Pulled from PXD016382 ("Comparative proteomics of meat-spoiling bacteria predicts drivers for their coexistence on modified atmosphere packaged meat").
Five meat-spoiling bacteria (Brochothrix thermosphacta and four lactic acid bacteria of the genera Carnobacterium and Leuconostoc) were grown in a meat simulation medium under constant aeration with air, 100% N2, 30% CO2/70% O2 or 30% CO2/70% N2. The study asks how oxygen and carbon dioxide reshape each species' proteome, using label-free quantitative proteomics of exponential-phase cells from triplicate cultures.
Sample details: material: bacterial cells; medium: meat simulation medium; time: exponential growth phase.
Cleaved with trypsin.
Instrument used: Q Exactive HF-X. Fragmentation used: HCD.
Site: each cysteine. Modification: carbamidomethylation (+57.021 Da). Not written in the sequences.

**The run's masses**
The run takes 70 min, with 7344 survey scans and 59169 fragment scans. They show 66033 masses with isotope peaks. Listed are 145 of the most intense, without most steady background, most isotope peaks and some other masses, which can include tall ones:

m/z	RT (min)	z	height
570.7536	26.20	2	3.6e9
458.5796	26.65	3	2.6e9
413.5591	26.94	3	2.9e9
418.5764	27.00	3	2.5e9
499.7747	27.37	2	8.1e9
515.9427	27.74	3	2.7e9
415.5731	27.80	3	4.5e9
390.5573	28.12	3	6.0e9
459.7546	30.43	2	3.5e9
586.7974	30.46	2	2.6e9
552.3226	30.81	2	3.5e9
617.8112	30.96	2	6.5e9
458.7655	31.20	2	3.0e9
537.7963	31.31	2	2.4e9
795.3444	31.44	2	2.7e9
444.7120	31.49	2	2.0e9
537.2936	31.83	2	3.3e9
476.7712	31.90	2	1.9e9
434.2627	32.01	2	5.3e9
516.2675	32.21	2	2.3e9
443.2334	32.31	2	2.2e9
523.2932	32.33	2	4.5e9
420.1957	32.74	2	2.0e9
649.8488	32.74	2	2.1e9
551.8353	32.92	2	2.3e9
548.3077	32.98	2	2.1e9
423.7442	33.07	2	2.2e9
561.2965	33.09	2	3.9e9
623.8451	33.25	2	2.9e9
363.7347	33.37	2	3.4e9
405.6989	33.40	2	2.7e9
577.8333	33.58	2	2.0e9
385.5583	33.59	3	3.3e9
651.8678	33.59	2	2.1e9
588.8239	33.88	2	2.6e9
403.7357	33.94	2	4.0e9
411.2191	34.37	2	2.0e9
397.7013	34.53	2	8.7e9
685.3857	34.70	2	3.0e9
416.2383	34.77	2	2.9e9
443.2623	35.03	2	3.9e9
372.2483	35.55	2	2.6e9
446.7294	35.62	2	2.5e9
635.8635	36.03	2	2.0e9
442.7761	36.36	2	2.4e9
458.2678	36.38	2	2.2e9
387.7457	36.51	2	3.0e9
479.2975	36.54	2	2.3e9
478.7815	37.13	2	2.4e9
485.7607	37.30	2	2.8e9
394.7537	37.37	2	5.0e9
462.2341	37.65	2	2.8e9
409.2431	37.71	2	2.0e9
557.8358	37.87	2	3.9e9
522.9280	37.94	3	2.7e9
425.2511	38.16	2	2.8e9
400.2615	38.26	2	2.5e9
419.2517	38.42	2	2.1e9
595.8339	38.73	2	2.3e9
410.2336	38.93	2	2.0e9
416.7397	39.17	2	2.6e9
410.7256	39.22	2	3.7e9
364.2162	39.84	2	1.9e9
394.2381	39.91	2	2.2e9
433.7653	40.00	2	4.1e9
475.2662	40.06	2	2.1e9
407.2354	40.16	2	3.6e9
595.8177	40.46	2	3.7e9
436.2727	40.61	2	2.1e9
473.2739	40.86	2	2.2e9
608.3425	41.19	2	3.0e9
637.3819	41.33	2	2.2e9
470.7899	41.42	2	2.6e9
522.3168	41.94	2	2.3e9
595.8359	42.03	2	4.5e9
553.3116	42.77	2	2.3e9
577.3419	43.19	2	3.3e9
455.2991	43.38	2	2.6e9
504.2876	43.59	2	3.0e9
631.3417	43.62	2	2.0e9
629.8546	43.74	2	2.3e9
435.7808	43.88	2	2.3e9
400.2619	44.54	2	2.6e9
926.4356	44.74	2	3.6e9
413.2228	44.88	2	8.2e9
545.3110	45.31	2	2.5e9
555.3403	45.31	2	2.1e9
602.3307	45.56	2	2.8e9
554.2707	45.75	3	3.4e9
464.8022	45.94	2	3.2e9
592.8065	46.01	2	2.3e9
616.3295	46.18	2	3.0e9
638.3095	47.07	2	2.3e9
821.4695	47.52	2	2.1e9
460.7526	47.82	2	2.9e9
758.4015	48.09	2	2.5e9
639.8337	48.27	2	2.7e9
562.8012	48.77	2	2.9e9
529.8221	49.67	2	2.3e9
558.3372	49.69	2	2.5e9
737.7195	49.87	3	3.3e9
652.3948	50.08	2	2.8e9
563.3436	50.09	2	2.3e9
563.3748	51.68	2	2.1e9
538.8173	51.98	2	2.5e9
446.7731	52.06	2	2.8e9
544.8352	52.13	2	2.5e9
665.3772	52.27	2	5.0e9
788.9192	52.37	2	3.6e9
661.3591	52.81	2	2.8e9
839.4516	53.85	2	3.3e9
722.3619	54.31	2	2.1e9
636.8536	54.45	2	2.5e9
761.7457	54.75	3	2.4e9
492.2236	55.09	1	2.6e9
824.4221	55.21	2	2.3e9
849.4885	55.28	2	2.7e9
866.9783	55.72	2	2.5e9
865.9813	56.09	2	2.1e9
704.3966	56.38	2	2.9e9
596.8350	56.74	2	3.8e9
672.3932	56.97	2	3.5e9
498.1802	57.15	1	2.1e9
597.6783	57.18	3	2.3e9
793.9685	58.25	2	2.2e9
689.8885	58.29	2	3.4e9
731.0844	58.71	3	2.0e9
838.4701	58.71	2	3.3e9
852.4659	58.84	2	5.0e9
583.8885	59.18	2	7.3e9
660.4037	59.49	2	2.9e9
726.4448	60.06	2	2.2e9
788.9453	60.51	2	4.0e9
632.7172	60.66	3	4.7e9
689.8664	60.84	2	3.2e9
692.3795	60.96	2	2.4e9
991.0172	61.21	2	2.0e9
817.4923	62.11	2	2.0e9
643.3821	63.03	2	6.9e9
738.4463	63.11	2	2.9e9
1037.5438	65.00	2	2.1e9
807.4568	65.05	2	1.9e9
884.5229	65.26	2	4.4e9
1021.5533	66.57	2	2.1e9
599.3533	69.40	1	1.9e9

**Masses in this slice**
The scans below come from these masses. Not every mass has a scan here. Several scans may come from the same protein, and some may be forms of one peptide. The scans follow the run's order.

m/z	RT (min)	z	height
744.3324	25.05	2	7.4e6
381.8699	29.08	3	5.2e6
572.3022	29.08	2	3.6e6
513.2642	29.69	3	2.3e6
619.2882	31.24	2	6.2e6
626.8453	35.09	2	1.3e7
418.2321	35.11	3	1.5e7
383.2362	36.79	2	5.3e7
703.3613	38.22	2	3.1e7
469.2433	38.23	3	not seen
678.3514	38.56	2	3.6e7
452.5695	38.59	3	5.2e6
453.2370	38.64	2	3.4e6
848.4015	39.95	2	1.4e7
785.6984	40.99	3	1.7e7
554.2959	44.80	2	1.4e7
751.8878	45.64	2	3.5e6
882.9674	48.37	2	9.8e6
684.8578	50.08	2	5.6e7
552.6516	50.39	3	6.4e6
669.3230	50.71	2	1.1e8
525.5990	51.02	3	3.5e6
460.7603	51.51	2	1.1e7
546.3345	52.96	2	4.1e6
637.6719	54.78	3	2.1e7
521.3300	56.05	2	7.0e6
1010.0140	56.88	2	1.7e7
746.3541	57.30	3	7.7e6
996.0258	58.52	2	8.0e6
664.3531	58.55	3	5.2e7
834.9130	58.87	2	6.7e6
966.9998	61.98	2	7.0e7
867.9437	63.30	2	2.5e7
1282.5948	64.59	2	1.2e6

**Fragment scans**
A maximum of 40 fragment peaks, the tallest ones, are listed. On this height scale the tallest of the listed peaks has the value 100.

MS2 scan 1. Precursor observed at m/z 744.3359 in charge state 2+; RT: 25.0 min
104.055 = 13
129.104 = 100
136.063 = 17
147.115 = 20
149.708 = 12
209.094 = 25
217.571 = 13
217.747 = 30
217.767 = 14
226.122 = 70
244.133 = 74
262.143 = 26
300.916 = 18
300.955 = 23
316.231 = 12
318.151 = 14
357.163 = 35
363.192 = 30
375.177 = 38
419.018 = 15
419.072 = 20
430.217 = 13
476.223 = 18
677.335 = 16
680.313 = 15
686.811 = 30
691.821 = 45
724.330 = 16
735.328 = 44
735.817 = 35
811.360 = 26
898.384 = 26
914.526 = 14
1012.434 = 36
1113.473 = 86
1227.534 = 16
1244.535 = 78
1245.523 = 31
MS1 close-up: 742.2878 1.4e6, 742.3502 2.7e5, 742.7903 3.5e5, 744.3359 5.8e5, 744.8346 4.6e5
Matched peaks: 147.115 y1 +K, 262.143 y2 +D, 363.192 y3 +T, 724.330 y6 +TEM, 811.360 y7 +S, 898.384 y8 +S, 1012.434 y9 +N, 1113.473 y10 +T, 1244.535 y11 +M, 686.811 y12^2 +K, 244.133 b2 +DK, 375.177 b3 +M, 476.223 b4 +T, 129.104 y1-H2O, 226.122 b2-H2O, 357.163 b3-H2O, 735.328 precursor-H2O^2, 735.817 precursor-NH3^2, 104.055 imm(M)
Peptide call: DKMTNSSTEMTDK
Chance of being right: 99%
Protein: Signal recognition particle receptor FtsY (ftsY, A0A1D2KXM9)

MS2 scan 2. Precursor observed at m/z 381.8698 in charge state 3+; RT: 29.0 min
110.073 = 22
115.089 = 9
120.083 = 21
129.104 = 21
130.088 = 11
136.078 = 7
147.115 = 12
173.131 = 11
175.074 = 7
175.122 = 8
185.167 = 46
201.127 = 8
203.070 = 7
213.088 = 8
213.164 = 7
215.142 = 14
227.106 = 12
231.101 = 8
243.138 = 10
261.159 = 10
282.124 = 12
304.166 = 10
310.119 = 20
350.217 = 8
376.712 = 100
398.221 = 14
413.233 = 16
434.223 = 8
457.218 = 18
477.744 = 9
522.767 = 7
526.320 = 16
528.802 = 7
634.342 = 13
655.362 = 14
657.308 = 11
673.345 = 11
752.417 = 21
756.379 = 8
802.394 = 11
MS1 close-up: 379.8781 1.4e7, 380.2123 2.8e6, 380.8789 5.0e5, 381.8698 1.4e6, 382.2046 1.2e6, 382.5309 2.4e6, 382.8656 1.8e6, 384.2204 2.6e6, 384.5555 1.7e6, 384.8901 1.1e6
Matched peaks: 147.115 y1 +K, 261.159 y2 +N, 398.221 y3 +H, 673.345 y5 +FQ, 802.394 y6 +E, 522.767 y8^2 +IE, 213.164 b2 +VI, 129.104 y1-H2O, 130.088 y1-NH3, 457.218 y7-H2O^2, 185.167 a2, 110.073 imm(H), 120.083 imm(F)
Peptide call: VIEEFQHNK
Chance of being right: 99%
Protein: DUF2087 domain-containing protein (CNY62_00395, A0A1D2LYK4)

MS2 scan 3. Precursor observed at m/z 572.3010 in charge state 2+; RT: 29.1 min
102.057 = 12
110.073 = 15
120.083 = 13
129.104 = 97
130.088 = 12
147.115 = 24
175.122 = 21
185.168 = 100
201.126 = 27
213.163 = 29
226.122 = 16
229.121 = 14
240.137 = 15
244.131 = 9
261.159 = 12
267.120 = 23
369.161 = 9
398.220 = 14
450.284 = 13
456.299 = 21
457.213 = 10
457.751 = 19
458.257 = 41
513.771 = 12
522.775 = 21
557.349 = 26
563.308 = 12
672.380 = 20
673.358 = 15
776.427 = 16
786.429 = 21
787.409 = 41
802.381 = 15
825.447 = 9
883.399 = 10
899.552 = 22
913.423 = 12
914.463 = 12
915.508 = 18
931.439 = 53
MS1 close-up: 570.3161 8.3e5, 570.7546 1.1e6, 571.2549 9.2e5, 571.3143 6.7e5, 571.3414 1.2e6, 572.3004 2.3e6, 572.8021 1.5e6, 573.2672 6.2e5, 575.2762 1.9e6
Same neutral mass as scan 2, in a different charge state and at about the same time. Shared peaks include scan 2's b2, y1, y2 and y3.
Matched peaks: 147.115 y1 +K, 261.159 y2 +N, 398.220 y3 +H, 931.439 y7, 213.163 b2 +VI, 129.104 y1-H2O, 130.088 y1-NH3, 244.131 y2-NH3, 913.423 y7-H2O, 457.213 y7-H2O^2, 185.168 a2, 102.057 imm(E), 110.073 imm(H), 120.083 imm(F)
Peptide call: VIEEFQHNK
Chance of being right: 99%
Protein: DUF2087 domain-containing protein (CNY62_00395, A0A1D2LYK4)

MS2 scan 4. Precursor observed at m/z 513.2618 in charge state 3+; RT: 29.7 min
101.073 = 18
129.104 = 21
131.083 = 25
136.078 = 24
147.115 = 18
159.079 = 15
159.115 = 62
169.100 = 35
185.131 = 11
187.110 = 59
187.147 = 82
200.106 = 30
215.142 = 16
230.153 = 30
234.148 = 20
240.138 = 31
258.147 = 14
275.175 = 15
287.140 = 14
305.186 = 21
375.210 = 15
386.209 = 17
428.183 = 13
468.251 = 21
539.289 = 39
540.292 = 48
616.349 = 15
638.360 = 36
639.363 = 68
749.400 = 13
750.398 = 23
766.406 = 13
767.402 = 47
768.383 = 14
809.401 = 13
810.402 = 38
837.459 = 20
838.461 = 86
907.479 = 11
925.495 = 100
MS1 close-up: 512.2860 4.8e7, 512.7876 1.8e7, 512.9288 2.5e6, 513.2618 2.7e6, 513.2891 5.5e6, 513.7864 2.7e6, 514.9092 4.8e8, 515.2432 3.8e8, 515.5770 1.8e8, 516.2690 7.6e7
Matched peaks: 136.078 imm(Y)
Peptide call: YQKPQVDEM[Oxidation]VAGR as its M+1 isotope
Chance of being right: 50%
Other candidates: something unlisted 50%
Protein: PTS sugar transporter subunit IIB (licB, A0A1D2L351), if the peptide is right

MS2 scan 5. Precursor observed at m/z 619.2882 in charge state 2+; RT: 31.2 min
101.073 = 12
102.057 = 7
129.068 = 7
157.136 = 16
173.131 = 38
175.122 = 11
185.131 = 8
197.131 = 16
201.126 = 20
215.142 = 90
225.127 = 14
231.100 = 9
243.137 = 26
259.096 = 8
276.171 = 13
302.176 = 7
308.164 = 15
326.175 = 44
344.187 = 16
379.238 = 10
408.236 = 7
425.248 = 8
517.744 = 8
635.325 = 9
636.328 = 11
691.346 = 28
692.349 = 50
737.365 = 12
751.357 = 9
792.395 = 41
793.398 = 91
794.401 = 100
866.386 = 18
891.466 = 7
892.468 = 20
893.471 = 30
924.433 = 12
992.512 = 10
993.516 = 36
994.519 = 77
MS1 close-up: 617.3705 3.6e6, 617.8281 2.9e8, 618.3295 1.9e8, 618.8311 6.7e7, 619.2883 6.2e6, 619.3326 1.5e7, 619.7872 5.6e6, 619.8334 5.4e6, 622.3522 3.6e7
Matched peaks: 636.328 y6, 751.357 y7 +D, 866.386 y8 +D, 259.096 b2 +EE, 102.057 a1, 231.100 a2, 344.187 a3
Peptide call: EEIDDSSIDSK
Chance of being right: 90%
Protein: DUF2197 domain-containing protein (CNY62_02300, A0A291KDZ4)

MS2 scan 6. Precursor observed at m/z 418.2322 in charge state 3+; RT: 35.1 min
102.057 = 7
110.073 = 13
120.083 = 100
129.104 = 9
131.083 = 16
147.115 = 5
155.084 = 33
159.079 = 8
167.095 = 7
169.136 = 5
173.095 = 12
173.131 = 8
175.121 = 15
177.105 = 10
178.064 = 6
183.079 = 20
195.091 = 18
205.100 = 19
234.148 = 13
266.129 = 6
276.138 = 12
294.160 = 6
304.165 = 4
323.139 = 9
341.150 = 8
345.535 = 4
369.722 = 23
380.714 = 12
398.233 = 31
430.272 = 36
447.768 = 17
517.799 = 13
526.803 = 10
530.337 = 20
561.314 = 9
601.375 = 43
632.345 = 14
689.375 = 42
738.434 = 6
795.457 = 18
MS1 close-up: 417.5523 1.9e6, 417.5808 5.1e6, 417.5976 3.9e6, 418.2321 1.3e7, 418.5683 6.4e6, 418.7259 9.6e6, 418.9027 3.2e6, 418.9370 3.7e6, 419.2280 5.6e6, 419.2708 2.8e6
Matched peaks: 175.121 y1 +R, 304.165 y2 +E, 530.337 y4 +LL, 601.375 y5 +A, 738.434 y6 +H, 369.722 y6^2, 795.457 y7 +G, 398.233 y7^2, 447.768 y8^2 +V, 526.803 y10^2 +GT, 517.799 y10-H2O^2, 183.079 b2-H2O, 341.150 b4-H2O, 102.057 a1, 173.095 a2, 266.129 int(GHA), 294.160 int(VGH), 110.073 imm(H)
Peptide call: EAGTVGHALLER
Chance of being right: 99%
Protein: N-acetylglucosamine-6-phosphate deacetylase (nagA, A0A1D2LZL7)

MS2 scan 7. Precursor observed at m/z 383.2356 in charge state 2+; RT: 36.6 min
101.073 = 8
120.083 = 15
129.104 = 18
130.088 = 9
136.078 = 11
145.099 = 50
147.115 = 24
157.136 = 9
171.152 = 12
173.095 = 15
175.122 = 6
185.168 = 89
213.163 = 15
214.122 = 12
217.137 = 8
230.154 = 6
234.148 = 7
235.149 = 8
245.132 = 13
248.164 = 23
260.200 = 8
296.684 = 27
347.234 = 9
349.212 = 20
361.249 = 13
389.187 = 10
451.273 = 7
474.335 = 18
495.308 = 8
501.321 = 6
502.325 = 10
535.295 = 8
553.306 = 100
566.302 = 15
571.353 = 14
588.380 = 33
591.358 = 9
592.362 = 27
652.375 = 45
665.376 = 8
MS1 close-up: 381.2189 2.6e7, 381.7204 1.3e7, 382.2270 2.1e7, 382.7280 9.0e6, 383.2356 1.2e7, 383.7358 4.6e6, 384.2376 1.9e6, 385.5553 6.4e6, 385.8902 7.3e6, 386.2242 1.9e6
Matched peaks: 147.115 y1 +K, 248.164 y2 +T, 349.212 y3 +T, 553.306 y5 +GF, 652.375 y6 +V, 213.163 b2 +IV, 129.104 y1-H2O, 130.088 y1-NH3, 230.154 y2-H2O, 535.295 y5-H2O, 185.168 a2, 120.083 imm(F)
Peptide call: IVGFTTK
Chance of being right: 99%
Protein: Putative hemin transport system permease protein HrtB (BTBSAS_210012, A0A1D2KDE2)

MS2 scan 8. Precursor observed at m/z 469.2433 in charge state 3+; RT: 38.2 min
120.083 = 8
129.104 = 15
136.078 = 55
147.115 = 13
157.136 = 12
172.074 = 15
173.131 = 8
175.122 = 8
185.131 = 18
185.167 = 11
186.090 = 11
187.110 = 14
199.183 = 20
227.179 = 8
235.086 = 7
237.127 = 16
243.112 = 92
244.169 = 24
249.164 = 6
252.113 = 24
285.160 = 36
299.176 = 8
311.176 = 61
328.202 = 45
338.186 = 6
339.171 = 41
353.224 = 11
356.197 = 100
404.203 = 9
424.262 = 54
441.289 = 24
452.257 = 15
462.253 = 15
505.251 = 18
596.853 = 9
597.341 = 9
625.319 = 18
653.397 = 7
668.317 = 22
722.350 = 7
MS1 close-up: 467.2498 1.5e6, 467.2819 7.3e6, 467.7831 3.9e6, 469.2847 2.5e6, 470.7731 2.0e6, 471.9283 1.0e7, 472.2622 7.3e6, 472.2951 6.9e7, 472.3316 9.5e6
Matched peaks: 147.115 y1 +K, 244.169 y2 +P, 404.203 y3 +C, 505.251 y4 +T, 668.317 y5 +Y, 252.113 b2 +NH, 462.253 b4 +PL, 625.319 b5 +Y, 129.104 y1-H2O, 235.086 b2-NH3, 136.078 imm(Y)
Peptide call: NHPLYLYTCPK
Chance of being right: 99%
Protein: DUF2197 domain-containing protein (CNY62_02300, A0A291KDZ4)

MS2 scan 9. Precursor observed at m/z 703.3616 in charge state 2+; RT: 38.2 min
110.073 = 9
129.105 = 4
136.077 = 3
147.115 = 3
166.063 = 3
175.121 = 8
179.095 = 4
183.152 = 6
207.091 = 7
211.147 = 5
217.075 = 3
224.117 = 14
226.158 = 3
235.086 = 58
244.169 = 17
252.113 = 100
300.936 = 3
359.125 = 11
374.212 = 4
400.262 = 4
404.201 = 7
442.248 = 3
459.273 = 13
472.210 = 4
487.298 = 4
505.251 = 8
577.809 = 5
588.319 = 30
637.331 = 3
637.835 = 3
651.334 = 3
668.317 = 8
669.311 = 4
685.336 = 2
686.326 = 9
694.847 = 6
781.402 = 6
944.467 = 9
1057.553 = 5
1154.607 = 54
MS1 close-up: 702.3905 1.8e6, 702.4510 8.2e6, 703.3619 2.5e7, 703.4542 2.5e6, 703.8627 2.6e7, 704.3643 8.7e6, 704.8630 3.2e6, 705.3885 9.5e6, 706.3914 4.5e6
The same neutral mass as scan 8, at another charge and at about the same time. Shared peaks include scan 8's b2, y1, y2, y3, y4 and y5.
Matched peaks: 147.115 y1 +K, 244.169 y2 +P, 404.201 y3 +C, 505.251 y4 +T, 668.317 y5 +Y, 781.402 y6 +L, 944.467 y7 +Y, 1057.553 y8 +L, 1154.607 y9 +P, 577.809 y9^2, 252.113 b2 +NH, 129.105 y1-H2O, 226.158 y2-H2O, 637.331 y10-H2O^2, 235.086 b2-NH3, 224.117 a2, 694.847 precursor-NH3^2, 183.152 int(PL-CO), 211.147 int(PL), 374.212 int(PLY), 487.298 int(PLYL), 110.073 imm(H), 136.077 imm(Y), 637.835 y10-H2O^2 M+1
Peptide call: NHPLYLYTCPK
Chance of being right: 99%
Protein: DUF2197 domain-containing protein (CNY62_02300, A0A291KDZ4)

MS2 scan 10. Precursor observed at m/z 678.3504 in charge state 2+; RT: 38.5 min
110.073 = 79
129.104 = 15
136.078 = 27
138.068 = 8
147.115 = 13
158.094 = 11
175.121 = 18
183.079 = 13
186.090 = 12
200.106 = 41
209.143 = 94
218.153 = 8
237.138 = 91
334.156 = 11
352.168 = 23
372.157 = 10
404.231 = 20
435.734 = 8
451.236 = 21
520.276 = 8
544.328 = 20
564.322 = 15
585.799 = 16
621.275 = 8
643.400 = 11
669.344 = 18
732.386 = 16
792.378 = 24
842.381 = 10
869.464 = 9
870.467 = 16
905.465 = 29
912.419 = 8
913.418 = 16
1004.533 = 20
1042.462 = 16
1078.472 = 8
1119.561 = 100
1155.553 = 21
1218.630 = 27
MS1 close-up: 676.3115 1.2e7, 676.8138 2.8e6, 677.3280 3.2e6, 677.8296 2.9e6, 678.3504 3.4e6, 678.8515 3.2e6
Matched peaks: 175.121 y1 +R, 404.231 y4 +TAG, 792.378 y7 +ICD, 905.465 y8 +L, 1004.533 y9 +V, 1119.561 y10 +D, 1218.630 y11 +V, 237.138 b2 +HV, 352.168 b3 +D, 451.236 b4 +V, 564.322 b5 +L, 158.094 y1-NH3, 334.156 b3-H2O, 209.143 a2, 669.344 precursor-H2O^2, 110.073 imm(H)
Peptide call: HVDVLICDTAGR
Chance of being right: 99%
Protein: Signal recognition particle receptor FtsY (ftsY, A0A1D2KXM9)

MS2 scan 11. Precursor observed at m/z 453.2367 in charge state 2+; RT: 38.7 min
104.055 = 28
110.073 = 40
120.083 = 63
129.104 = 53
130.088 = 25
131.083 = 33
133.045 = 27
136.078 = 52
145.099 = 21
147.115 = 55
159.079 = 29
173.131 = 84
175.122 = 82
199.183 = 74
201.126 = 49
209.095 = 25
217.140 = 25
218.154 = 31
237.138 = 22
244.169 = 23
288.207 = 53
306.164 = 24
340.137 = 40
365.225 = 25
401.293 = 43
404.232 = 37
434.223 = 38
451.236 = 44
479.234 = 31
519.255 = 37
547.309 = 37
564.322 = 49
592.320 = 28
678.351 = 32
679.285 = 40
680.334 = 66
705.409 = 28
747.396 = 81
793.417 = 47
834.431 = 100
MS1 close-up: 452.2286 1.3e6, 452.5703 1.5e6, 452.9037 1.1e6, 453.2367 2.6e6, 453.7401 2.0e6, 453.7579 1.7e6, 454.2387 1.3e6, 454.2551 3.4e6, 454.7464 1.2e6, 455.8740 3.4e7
Matched peaks: 175.122 y1 +R, 404.232 y4 +TAG, 519.255 y5 +D, 679.285 y6 +C, 199.183 a2
Peptide call: LICDTAGR
Chance of being right: 85%
Other candidates: something unlisted 15%
Protein: Signal recognition particle receptor FtsY (ftsY, A0A1D2KXM9)

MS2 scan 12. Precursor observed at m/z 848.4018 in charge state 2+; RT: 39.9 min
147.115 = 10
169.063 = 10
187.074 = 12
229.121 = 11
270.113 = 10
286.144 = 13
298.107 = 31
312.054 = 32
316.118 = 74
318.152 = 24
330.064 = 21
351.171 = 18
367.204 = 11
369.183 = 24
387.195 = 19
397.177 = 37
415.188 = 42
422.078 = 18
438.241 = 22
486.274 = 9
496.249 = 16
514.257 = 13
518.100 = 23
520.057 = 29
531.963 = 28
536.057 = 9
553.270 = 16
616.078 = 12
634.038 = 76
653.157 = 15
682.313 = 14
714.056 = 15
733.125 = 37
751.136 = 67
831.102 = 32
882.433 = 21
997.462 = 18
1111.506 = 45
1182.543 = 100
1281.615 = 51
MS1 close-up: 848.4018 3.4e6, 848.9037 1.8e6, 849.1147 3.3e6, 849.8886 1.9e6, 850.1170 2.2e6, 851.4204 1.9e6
Matched peaks: 147.115 y1 +K, 367.204 y3 +GY, 438.241 y4 +A, 553.270 y5 +D, 682.313 y6 +E, 882.433 y8 +SL, 997.462 y9 +D, 1111.506 y10 +N, 1182.543 y11 +A, 1281.615 y12 +V, 187.074 b2 +EG, 316.118 b3 +E, 415.188 b4 +V, 514.257 b5 +V, 169.063 b2-H2O, 298.107 b3-H2O, 397.177 b4-H2O, 496.249 b5-H2O, 387.195 a4, 229.121 int(EV), 286.144 int(GEV)
Peptide call: EGEVVANDSLEDAGYK
Chance of being right: 99%
Protein: Putative hemin transport system permease protein HrtB (BTBSAS_210012, A0A1D2KDE2)

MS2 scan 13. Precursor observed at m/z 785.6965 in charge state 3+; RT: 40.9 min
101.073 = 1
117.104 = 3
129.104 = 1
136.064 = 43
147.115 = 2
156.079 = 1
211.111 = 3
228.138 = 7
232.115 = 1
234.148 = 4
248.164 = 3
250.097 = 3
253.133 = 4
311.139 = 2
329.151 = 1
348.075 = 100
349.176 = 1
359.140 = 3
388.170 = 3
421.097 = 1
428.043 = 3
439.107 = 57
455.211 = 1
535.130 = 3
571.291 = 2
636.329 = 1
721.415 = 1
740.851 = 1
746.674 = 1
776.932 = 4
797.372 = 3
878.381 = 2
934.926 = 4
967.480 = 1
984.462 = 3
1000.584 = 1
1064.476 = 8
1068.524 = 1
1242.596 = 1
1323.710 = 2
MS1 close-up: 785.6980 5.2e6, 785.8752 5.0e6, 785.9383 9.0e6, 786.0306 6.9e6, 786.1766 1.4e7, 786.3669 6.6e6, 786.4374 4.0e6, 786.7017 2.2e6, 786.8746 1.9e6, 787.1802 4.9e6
Matched peaks: 147.115 y1 +K, 234.148 y2 +S, 349.176 y3 +D, 636.329 y6 +SSI, 740.851 y13^2, 878.381 y15^2 +CD, 934.926 y16^2 +L, 984.462 y17^2 +V, 1064.476 y18^2 +C, 228.138 b2 +VQ, 388.170 b3 +C, 129.104 y1-H2O, 211.111 b2-NH3, 101.073 imm(Q)
Peptide call: VQCVLCDSREEIDDSSIDSK
Chance of being right: 90%
Protein: DUF2197 domain-containing protein (CNY62_02300, A0A291KDZ4)

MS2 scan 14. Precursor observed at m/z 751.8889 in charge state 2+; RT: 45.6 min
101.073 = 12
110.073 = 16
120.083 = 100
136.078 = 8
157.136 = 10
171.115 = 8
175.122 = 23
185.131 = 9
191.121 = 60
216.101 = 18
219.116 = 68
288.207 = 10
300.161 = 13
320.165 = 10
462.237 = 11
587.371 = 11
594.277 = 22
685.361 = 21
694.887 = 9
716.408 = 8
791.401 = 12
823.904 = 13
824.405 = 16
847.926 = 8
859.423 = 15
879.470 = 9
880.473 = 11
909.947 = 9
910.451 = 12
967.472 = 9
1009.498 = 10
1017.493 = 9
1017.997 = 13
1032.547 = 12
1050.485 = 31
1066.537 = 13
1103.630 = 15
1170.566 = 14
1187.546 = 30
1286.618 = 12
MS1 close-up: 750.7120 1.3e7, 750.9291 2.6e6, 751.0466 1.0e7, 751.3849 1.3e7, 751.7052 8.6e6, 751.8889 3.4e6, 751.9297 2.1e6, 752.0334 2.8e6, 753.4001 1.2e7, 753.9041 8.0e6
Matched peaks: 1170.566 y10, 219.116 b2 +FA, 191.121 a2, 120.083 imm(F), 136.078 imm(Y)
Peptide call: FAITEEEYTATVK as its M+1 isotope
Chance of being right: 35%
Other candidates: something unlisted 65%
Protein: DUF2087 domain-containing protein (CNY62_00395, A0A1D2LYK4), if the peptide is right

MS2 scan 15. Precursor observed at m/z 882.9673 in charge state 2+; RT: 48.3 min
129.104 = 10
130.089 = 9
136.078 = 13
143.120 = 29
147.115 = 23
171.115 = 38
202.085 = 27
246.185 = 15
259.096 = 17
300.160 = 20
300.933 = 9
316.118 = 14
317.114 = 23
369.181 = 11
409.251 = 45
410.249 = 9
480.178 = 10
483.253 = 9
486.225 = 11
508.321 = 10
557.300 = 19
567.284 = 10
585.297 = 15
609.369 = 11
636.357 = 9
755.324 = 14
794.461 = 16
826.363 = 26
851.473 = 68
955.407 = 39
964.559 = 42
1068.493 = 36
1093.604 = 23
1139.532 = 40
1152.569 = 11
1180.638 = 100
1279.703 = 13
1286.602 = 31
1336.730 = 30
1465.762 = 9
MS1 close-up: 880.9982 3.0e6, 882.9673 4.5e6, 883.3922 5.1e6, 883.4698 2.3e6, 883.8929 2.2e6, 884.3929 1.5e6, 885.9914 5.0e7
Matched peaks: 147.115 y1 +K, 246.185 y2 +V, 409.251 y3 +Y, 508.321 y4 +V, 609.369 y5 +T, 851.473 y8 +GGQ, 964.559 y9 +L, 1093.604 y10 +E, 1180.638 y11 +S, 1279.703 y12 +V, 1336.730 y13 +G, 1465.762 y14 +E, 171.115 b2 +GL, 300.160 b3 +E, 486.225 b5 +EG, 585.297 b6 +V, 129.104 y1-H2O, 130.089 y1-NH3, 567.284 b6-H2O, 1139.532 b12-NH3, 143.120 a2, 557.300 a6, 259.096 int(EE), 316.118 int(EEG), 136.078 imm(Y)
Peptide call: GLEEGVSELGGQTVYVK
Chance of being right: 99%
Protein: N-acetylglucosamine-6-phosphate deacetylase (nagA, A0A1D2LZL7)
Looks chimeric with: NSDYFALEACEYQR, 2+, precursor 883.39. Ions: 202.085 b2, 317.114 b3, 480.178 b4, 755.324 y5, 826.363 y6, 955.407 y7, 1068.493 y8, 1286.602 y10

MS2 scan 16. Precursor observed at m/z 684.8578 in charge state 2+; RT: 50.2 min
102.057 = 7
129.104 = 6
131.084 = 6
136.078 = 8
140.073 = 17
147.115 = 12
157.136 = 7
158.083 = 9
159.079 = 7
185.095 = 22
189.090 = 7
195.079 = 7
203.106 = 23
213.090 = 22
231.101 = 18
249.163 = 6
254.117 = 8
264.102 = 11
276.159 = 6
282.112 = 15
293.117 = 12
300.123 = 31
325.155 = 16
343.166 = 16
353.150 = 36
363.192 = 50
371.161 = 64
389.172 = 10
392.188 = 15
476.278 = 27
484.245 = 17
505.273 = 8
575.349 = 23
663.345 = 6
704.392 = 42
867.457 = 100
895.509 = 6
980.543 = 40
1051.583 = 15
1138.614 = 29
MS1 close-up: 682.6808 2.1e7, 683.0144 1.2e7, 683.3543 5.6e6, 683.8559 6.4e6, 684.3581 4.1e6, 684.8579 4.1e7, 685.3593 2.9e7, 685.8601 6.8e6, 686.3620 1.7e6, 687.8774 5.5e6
Matched peaks: 147.115 y1 +K, 276.159 y2 +E, 363.192 y3 +S, 476.278 y4 +I, 575.349 y5 +V, 704.392 y6 +E, 867.457 y7 +Y, 980.543 y8 +L, 1051.583 y9 +A, 1138.614 y10 +S, 231.101 b2 +ET, 389.172 b4 +SA, 129.104 y1-H2O, 213.090 b2-H2O, 300.123 b3-H2O, 371.161 b4-H2O, 484.245 b5-H2O, 102.057 a1, 203.106 a2, 131.084 int(SA-CO), 159.079 int(SA), 189.090 int(TS), 293.117 int(YE), 392.188 int(YEV), 505.273 int(LYEV), 136.078 imm(Y)
Peptide call: ETSALYEVISEK
Chance of being right: 99%
Protein: Signal recognition particle receptor FtsY (ftsY, A0A1D2KXM9)

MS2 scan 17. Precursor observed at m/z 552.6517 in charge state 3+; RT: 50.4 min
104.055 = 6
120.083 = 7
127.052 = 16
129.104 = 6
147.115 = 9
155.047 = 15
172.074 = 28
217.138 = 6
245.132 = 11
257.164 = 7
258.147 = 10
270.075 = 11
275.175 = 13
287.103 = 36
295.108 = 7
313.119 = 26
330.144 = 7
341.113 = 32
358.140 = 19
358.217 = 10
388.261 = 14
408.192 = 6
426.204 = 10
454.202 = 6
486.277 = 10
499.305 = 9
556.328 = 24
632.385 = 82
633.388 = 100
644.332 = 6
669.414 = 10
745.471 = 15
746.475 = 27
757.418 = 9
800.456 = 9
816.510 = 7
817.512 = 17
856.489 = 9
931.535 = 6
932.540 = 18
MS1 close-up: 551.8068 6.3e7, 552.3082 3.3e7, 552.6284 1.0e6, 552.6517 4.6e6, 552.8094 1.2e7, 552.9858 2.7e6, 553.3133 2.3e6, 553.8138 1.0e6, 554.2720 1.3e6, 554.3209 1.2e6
Matched peaks: 499.305 y4, 556.328 y5 +G, 669.414 y6 +L, 800.456 y7 +M, 644.332 b6, 757.418 b7 +I, 856.489 b8 +V, 257.164 y2-NH3, 104.055 imm(M)
Peptide call: KIDTADIVMLGPQVR
Chance of being right: 90%
Protein: PTS sugar transporter subunit IIB (licB, A0A1D2L351)
Looks chimeric with: GNDALPFLQK, 2+, precursor 551.81. Ions: 147.115 y1, 172.074 b2, 275.175 y2, 287.103 b3, 358.140 b4, 388.261 y3, 632.385 y5, 745.471 y6, 816.510 y7, 931.535 y8

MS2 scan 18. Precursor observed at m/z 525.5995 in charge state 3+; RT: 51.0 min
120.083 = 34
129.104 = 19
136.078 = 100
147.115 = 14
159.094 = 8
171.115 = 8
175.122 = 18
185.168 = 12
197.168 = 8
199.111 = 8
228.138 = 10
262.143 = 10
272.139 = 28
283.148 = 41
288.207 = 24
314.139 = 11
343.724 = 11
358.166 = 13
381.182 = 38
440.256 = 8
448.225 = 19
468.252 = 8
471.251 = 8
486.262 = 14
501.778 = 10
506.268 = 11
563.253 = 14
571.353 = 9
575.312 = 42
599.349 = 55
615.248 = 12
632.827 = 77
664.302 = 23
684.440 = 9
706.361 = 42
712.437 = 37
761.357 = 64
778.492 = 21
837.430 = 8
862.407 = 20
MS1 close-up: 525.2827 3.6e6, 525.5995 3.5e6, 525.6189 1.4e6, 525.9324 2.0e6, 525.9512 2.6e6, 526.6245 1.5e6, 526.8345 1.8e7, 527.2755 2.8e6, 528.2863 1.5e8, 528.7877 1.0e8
Matched peaks: 175.122 y1 +R, 288.207 y2 +L, 343.724 y5^2 +RLE, 501.778 y8^2 +SND, 575.312 y9^2 +F, 632.827 y10^2 +D, 706.361 y11^2 +F, 283.148 a2, 272.139 int(DR), 120.083 imm(F), 136.078 imm(Y)
Peptide call: YFDFSNDRLELR
Chance of being right: 99%
Protein: DUF2087 domain-containing protein (CNY62_00395, A0A1D2LYK4)
Looks chimeric with: KIEDLITPTDWDK, 3+, precursor 525.28. Ions: 147.115 y1, 262.143 y2, 448.225 y3, 486.262 b4, 563.253 y4, 599.349 b5, 664.302 y5, 712.437 b6, 761.357 y6, 862.407 y7

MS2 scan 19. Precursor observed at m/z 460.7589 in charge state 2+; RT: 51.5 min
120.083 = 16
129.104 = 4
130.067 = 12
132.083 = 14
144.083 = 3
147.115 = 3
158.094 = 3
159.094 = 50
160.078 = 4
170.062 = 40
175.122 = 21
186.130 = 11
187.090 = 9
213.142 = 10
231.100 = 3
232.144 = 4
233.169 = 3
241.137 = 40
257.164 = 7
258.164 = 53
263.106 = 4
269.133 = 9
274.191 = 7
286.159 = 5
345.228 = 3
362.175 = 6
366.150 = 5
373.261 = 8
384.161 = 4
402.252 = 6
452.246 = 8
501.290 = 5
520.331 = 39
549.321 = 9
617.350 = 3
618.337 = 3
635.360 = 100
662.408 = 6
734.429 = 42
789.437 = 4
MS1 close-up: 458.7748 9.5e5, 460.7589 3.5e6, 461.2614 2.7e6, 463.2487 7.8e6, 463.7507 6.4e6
Matched peaks: 175.122 y1 +R, 274.191 y2 +V, 373.261 y3 +V, 520.331 y4 +F, 635.360 y5 +D, 734.429 y6 +V, 286.159 b2 +WV, 158.094 y1-NH3, 257.164 y2-NH3, 617.350 y5-H2O, 618.337 y5-NH3, 258.164 a2, 452.246 precursor-NH3^2, 263.106 int(DF), 362.175 int(VDF), 120.083 imm(F), 159.094 imm(W)
Peptide call: WVDFVVR
Chance of being right: 99%
Protein: Class I SAM-dependent methyltransferase (yqeM, A0A1D2LZ68)

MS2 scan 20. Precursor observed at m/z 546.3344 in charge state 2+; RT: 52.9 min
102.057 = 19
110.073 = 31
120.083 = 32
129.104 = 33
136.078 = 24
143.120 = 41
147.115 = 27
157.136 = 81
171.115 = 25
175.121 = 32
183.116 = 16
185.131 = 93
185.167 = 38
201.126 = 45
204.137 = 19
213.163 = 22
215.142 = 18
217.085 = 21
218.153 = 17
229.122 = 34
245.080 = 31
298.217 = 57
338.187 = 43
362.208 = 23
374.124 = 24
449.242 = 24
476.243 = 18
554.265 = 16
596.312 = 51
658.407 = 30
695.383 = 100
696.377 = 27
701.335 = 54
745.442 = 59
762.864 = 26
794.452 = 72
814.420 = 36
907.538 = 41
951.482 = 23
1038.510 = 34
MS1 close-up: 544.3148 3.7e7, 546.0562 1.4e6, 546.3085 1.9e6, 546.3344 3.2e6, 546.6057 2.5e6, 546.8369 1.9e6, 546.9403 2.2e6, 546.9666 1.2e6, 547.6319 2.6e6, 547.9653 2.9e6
Matched peaks: 147.115 y1 +K, 218.153 y2 +A, 362.208 y4 +SG, 449.242 y5 +S, 596.312 y6 +F, 695.383 y7 +V, 794.452 y8 +V, 907.538 y9 +L, 185.131 b2 +AL, 298.217 b3 +L, 129.104 y1-H2O, 201.126 y2-NH3, 157.136 a2, 185.167 int(LV-CO), 213.163 int(LV), 120.083 imm(F)
Peptide call: ALLVVFSSGAK
Chance of being right: 99%
Protein: DUF2087 domain-containing protein (CNY62_00395, A0A1D2LYK4)
Looks chimeric with: IDEEISHIFSEYR, 3+, precursor 546.61. Ions: 175.121 y1, 229.122 b2, 338.187 y2, 554.265 y4, 701.335 y5, 814.420 y6, 951.482 y7, 1038.510 y8

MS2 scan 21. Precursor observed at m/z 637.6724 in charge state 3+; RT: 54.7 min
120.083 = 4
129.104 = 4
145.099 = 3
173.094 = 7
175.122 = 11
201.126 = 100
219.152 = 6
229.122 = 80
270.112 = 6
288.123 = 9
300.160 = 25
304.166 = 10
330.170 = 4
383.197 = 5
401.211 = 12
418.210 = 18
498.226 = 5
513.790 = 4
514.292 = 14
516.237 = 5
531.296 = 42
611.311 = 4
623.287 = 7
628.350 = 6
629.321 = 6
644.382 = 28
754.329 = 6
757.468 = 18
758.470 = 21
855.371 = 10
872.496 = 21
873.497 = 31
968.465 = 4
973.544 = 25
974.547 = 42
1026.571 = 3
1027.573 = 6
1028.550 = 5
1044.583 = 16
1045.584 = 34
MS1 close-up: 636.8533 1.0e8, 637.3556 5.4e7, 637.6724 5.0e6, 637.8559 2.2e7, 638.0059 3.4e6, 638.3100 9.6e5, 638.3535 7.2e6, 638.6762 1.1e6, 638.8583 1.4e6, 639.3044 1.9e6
Matched peaks: 175.122 y1 +R, 623.287 y5, 754.329 y6 +M, 855.371 y7 +T, 968.465 y8 +L, 120.083 imm(F)
Peptide call: LKDGTLAGSVLTMDDAFR as its M+1 isotope
Chance of being right: 90%
Protein: N-acetylglucosamine-6-phosphate deacetylase (nagA, A0A1D2LZL7)

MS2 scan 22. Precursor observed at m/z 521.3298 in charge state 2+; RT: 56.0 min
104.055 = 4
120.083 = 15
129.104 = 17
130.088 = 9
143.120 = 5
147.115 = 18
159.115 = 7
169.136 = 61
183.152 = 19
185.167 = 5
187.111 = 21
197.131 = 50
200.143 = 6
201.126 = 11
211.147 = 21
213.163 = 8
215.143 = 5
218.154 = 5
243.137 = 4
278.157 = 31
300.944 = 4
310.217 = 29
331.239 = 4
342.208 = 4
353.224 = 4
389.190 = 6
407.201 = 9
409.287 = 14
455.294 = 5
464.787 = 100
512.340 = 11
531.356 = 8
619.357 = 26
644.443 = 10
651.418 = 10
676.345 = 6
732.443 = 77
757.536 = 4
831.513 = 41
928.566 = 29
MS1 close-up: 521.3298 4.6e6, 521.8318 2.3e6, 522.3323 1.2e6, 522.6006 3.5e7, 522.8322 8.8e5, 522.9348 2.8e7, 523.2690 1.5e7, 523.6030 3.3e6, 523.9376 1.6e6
Matched peaks: 147.115 y1 +K, 278.157 y2 +M, 407.201 y3 +E, 619.357 y5 +VI, 732.443 y6 +L, 831.513 y7 +V, 928.566 y8 +P, 464.787 y8^2, 211.147 b2 +IP, 310.217 b3 +V, 129.104 y1-H2O, 130.088 y1-NH3, 389.190 y3-H2O, 183.152 a2, 169.136 int(PV-CO), 185.167 int(VL-CO), 197.131 int(PV), 213.163 int(VL), 215.143 int(IE-CO), 243.137 int(IE), 342.208 int(VIE), 409.287 int(PVLV), 455.294 int(LVIE), 651.418 int(PVLVIE), 104.055 imm(M)
Peptide call: IPVLVIEMK
Chance of being right: 99%
Protein: PTS sugar transporter subunit IIB (licB, A0A1D2L351)

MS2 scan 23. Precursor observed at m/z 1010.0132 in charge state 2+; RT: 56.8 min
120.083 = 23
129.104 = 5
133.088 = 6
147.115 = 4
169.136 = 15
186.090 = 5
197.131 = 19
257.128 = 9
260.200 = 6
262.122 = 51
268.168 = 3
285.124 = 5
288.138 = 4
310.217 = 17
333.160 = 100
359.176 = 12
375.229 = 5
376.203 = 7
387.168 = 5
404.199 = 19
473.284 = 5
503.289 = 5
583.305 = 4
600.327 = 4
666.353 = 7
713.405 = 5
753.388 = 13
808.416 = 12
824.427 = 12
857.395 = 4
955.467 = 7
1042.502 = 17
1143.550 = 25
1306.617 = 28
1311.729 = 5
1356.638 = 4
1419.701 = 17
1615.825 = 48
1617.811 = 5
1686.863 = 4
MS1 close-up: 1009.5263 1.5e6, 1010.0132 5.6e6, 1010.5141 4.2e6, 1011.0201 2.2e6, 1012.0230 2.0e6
Matched peaks: 147.115 y1 +K, 260.200 y2 +L, 375.229 y3 +D, 503.289 y4 +Q, 666.353 y5 +Y, 753.388 y6 +S, 824.427 y7 +A, 955.467 y8 +M, 1042.502 y9 +S, 1143.550 y10 +T, 1306.617 y11 +Y, 1419.701 y12 +L, 1615.825 y14 +PV, 808.416 y14^2, 1686.863 y15 +A, 262.122 b2 +FN, 333.160 b3 +A, 404.199 b4 +A, 600.327 b6 +PV, 713.405 b7 +L, 129.104 y1-H2O, 387.168 b4-NH3, 376.203 a4, 169.136 int(PV-CO), 186.090 int(NA), 197.131 int(PV), 257.128 int(NAA), 268.168 int(APV), 310.217 int(PVL), 473.284 int(PVLY), 120.083 imm(F)
Peptide call: FNAAPVLYTSMASYQDLK
Chance of being right: 99%
Protein: Putative hemin transport system permease protein HrtB (BTBSAS_210012, A0A1D2KDE2)

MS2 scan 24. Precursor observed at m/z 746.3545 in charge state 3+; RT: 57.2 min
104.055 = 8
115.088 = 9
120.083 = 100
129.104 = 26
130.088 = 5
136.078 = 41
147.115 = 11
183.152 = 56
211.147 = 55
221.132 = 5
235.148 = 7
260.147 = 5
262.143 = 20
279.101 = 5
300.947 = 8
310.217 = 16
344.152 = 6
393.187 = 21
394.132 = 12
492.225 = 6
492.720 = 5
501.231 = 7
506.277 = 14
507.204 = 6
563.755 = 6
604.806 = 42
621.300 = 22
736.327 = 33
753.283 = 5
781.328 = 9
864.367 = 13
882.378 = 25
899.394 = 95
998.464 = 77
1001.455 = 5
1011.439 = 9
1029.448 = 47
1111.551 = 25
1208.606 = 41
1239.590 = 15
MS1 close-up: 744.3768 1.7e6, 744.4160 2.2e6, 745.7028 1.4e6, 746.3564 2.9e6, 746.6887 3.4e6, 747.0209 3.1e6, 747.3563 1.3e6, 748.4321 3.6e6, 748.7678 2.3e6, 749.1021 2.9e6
Matched peaks: 147.115 y1 +K, 262.143 y2 +D, 393.187 y3 +M, 621.300 y5 +DL, 736.327 y6 +D, 899.394 y7 +Y, 998.464 y8 +V, 1111.551 y9 +L, 1208.606 y10 +P, 604.806 y10^2, 260.147 b2 +MK, 781.328 b6, 882.378 b7 +T, 1029.448 b8 +F, 563.755 b9^2 +P, 1239.590 b10 +L, 129.104 y1-H2O, 130.088 y1-NH3, 864.367 b7-H2O, 1011.439 b8-H2O, 1001.455 a8, 183.152 int(PL-CO), 211.147 int(PL), 279.101 int(YD), 310.217 int(PLV), 344.152 int(DDL), 394.132 int(YDD), 104.055 imm(M), 120.083 imm(F), 136.078 imm(Y)
Peptide call: MKENYDTFPLVYDDLMDK
Chance of being right: 99%
Protein: Class I SAM-dependent methyltransferase (yqeM, A0A1D2LZ68)

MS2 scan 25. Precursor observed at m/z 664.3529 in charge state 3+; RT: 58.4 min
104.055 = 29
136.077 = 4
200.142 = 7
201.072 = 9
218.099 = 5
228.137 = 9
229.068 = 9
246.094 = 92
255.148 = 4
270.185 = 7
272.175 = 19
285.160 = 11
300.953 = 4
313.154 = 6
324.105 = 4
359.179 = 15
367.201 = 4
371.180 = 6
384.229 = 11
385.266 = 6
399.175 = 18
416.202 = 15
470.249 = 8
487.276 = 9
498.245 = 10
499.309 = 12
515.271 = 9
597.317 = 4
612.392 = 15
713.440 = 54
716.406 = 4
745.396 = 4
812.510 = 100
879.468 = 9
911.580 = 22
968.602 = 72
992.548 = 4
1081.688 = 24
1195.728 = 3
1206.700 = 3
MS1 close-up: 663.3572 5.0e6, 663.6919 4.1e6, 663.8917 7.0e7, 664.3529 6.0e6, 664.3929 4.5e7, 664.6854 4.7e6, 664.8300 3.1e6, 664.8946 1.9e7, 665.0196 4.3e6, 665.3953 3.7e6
Matched peaks: 716.406 y7, 879.468 y8 +Y, 992.548 y9 +I, 136.077 imm(Y)
Peptide call: QKEGSDPASVIYDALQAAK
Chance of being right: 60%
Other candidates: something unlisted 40%
Protein: Signal recognition particle receptor FtsY (ftsY, A0A1D2KXM9), if the peptide is right

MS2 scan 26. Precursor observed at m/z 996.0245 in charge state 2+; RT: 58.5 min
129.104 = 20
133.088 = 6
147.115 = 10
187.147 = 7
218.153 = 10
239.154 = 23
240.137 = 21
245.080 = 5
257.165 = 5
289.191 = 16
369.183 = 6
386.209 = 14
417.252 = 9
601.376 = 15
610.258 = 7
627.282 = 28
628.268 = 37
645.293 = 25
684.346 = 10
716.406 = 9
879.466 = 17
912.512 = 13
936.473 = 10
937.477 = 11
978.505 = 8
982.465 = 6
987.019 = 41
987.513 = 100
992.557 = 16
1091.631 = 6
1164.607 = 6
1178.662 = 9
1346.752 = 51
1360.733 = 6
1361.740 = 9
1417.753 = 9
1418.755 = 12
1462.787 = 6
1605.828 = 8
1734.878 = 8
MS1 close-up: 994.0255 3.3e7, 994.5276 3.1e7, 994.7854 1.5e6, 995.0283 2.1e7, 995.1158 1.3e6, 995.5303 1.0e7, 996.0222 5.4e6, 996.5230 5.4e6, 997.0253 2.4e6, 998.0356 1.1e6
Matched peaks: 147.115 y1 +K, 218.153 y2 +A, 289.191 y3 +A, 417.252 y4 +Q, 601.376 y6 +AL, 716.406 y7 +D, 879.466 y8 +Y, 992.557 y9 +I, 1091.631 y10 +V, 1178.662 y11 +S, 1346.752 y13 +PA, 1605.828 y16 +GSD, 1734.878 y17 +E, 257.165 b2 +QK, 386.209 b3 +E, 645.293 b6 +GSD, 129.104 y1-H2O, 239.154 b2-H2O, 240.137 b2-NH3, 369.183 b3-NH3, 627.282 b6-H2O, 628.268 b6-NH3, 982.465 b10-NH3, 987.019 precursor-H2O^2, 987.513 precursor-NH3^2
Peptide call: QKEGSDPASVIYDALQAAK
Chance of being right: 99%
Protein: Signal recognition particle receptor FtsY (ftsY, A0A1D2KXM9)

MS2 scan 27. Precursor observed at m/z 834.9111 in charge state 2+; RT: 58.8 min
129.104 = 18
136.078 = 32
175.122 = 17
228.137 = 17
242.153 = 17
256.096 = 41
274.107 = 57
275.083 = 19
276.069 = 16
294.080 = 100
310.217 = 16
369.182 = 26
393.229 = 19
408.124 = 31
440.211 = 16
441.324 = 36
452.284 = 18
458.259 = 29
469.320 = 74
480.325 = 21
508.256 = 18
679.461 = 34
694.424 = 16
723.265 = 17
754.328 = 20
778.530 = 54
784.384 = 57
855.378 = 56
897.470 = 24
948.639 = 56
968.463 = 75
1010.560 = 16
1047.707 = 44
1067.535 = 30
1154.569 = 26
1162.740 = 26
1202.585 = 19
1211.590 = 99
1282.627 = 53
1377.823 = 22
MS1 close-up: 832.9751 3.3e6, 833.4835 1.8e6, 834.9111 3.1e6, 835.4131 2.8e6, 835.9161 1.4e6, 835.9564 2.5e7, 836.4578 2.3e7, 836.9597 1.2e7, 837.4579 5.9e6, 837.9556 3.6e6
Matched peaks: 175.122 y1 +R, 393.229 y3 +AF, 508.256 y4 +D, 754.328 y6 +MD, 855.378 y7 +T, 968.463 y8 +L, 1067.535 y9 +V, 1154.569 y10 +S, 1211.590 y11 +G, 1282.627 y12 +A, 274.107 b3 +DGT, 256.096 b3-H2O, 369.182 b4-H2O, 242.153 int(LAG)
Peptide call: DGTLAGSVLTMDDAFR
Chance of being right: 99%
Protein: N-acetylglucosamine-6-phosphate deacetylase (nagA, A0A1D2LZL7)

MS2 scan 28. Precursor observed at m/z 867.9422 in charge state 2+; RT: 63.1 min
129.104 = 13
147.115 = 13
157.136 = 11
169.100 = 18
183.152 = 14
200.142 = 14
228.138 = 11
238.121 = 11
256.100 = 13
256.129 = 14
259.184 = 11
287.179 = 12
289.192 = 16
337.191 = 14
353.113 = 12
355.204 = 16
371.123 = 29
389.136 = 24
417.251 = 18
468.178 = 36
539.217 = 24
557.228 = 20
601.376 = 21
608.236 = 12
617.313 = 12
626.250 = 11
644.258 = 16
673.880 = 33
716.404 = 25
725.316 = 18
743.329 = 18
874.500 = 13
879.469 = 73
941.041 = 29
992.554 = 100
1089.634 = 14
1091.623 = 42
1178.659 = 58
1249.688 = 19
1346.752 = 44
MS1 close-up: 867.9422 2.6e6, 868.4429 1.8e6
Against scan 26, the neutral mass is about 256.16 Da lighter. The peaks in common include that scan's y4, y6, y7, y8, y9, y10, y11 and y13. Shifted by that mass: that scan's b6 to 389.136 (b4 here).
Matched peaks: 147.115 y1 +K, 289.192 y3 +AA, 417.251 y4 +Q, 601.376 y6 +AL, 716.404 y7 +D, 879.469 y8 +Y, 992.554 y9 +I, 1091.623 y10 +V, 1178.659 y11 +S, 1249.688 y12 +A, 1346.752 y13 +P, 673.880 y13^2, 389.136 b4, 557.228 b6 +PA, 644.258 b7 +S, 743.329 b8 +V, 129.104 y1-H2O, 200.142 y2-H2O, 371.123 b4-H2O, 468.178 b5-H2O, 539.217 b6-H2O, 626.250 b7-H2O, 725.316 b8-H2O, 169.100 int(PA), 355.204 int(PASV)
Peptide call: EGSDPASVIYDALQAAK
Chance of being right: 99%
Protein: Signal recognition particle receptor FtsY (ftsY, A0A1D2KXM9)

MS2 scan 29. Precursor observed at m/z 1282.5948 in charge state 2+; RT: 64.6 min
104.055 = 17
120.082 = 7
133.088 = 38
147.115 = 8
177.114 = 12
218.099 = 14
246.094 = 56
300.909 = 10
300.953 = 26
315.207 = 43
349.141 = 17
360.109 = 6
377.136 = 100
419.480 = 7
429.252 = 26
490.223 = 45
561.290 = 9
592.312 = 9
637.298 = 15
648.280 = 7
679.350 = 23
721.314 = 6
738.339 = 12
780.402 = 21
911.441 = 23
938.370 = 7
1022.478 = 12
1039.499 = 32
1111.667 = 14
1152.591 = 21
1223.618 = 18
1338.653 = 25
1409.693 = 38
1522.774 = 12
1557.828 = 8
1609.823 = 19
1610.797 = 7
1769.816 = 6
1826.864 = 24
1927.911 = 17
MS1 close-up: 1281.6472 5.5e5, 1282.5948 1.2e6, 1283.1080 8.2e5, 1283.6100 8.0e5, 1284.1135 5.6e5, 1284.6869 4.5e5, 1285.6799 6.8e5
Matched peaks: 147.115 y1 +K, 315.207 y3 +PA, 429.252 y4 +N, 592.312 y5 +Y, 679.350 y6 +S, 780.402 y7 +T, 911.441 y8 +M, 1039.499 y9 +Q, 1152.591 y10 +I, 1223.618 y11 +A, 1338.653 y12 +D, 1409.693 y13 +A, 1522.774 y14 +I, 1609.823 y15 +S, 1826.864 y17 +GC, 1927.911 y18 +T, 246.094 b2 +NM, 377.136 b3 +M, 490.223 b4 +L, 637.298 b5 +F, 738.339 b6 +T, 1022.478 y9-NH3, 360.109 b3-NH3, 721.314 b6-NH3, 938.370 b8-NH3, 218.099 a2, 349.141 a3, 104.055 imm(M), 120.082 imm(F)
Peptide call: NMMLFTGCSIADAIQMTSYNPAK
Chance of being right: 90%
Protein: N-acetylglucosamine-6-phosphate deacetylase (nagA, A0A1D2LZL7)

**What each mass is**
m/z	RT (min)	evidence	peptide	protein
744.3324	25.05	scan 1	DKMTNSSTEMTDK	ftsY
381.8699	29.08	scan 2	VIEEFQHNK	DUF2087 domain-containing protein (A0A1D2LYK4)
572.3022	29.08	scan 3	VIEEFQHNK	DUF2087 domain-containing protein (A0A1D2LYK4)
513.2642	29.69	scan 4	YQKPQVDEM[Oxidation]VAGR as its M+1 isotope (only a guess)	licB, if the peptide is right
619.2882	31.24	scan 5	EEIDDSSIDSK	DUF2197 domain-containing protein (A0A291KDZ4)
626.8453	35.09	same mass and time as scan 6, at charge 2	EAGTVGHALLER	nagA
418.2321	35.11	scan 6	EAGTVGHALLER	nagA
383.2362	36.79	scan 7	IVGFTTK	Putative hemin transport system permease protein HrtB (A0A1D2KDE2)
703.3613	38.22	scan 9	NHPLYLYTCPK	DUF2197 domain-containing protein (A0A291KDZ4)
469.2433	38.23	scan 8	NHPLYLYTCPK	DUF2197 domain-containing protein (A0A291KDZ4)
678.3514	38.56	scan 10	HVDVLICDTAGR	ftsY
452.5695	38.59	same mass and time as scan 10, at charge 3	HVDVLICDTAGR	ftsY
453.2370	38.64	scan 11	LICDTAGR	ftsY
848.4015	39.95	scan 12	EGEVVANDSLEDAGYK	Putative hemin transport system permease protein HrtB (A0A1D2KDE2)
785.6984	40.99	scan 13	VQCVLCDSREEIDDSSIDSK	DUF2197 domain-containing protein (A0A291KDZ4)
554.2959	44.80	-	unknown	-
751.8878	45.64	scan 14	FAITEEEYTATVK as its M+1 isotope (only a guess)	DUF2087 domain-containing protein (A0A1D2LYK4), if the peptide is right
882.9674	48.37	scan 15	GLEEGVSELGGQTVYVK	nagA
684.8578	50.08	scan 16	ETSALYEVISEK	ftsY
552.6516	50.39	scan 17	KIDTADIVMLGPQVR	licB
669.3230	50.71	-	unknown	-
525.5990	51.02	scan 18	YFDFSNDRLELR	DUF2087 domain-containing protein (A0A1D2LYK4)
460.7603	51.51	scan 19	WVDFVVR	yqeM
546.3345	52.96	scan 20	ALLVVFSSGAK	DUF2087 domain-containing protein (A0A1D2LYK4)
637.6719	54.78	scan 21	LKDGTLAGSVLTMDDAFR as its M+1 isotope	nagA
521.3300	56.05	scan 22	IPVLVIEMK	licB
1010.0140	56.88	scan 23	FNAAPVLYTSMASYQDLK	Putative hemin transport system permease protein HrtB (A0A1D2KDE2)
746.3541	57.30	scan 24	MKENYDTFPLVYDDLMDK	yqeM
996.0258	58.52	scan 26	QKEGSDPASVIYDALQAAK	ftsY
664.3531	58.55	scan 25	QKEGSDPASVIYDALQAAK (uncertain)	ftsY, if the peptide is right
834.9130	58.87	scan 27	DGTLAGSVLTMDDAFR	nagA
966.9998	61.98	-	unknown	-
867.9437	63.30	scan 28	EGSDPASVIYDALQAAK	ftsY
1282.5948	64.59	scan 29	NMMLFTGCSIADAIQMTSYNPAK	nagA

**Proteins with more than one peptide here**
- Scans 1, 10, 11, 16, 26 and 28: 6 peptides of Signal recognition particle receptor FtsY (ftsY, A0A1D2KXM9). These scans cover residues 9-21, 87-98, 181-199 and 202-213 of its 330 residues. Scan 25 may belong here too.
- Scans 2, 3, 18 and 20: 3 peptides of DUF2087 domain-containing protein (CNY62_00395, A0A1D2LYK4). These scans cover residues 73-83, 160-171 and 187-195 of its 239 residues. Scan 14 may belong here too.
- Scans 5, 8, 9 and 13: 3 peptides of DUF2197 domain-containing protein (CNY62_02300, A0A291KDZ4). These scans cover residues 9-28 and 32-42 of its 73 residues.
- Scans 6, 15, 21, 27 and 29: 5 peptides of N-acetylglucosamine-6-phosphate deacetylase (nagA, A0A1D2LZL7). These scans cover residues 225-236, 277-293 and 299-339 of its 381 residues.
- Scans 7, 12 and 23: 3 peptides of Putative hemin transport system permease protein HrtB (BTBSAS_210012, A0A1D2KDE2). These scans cover residues 130-145, 161-167 and 170-187 of its 358 residues.
- Scans 17 and 22: 2 peptides of PTS sugar transporter subunit IIB (licB, A0A1D2L351). These scans cover residues 45-59 and 73-81 of its 101 residues. Scan 4 may belong here too.
- Scans 19 and 24: 2 peptides of Class I SAM-dependent methyltransferase (yqeM, A0A1D2LZ68). These scans cover residues 1-18 and 24-30 of its 244 residues.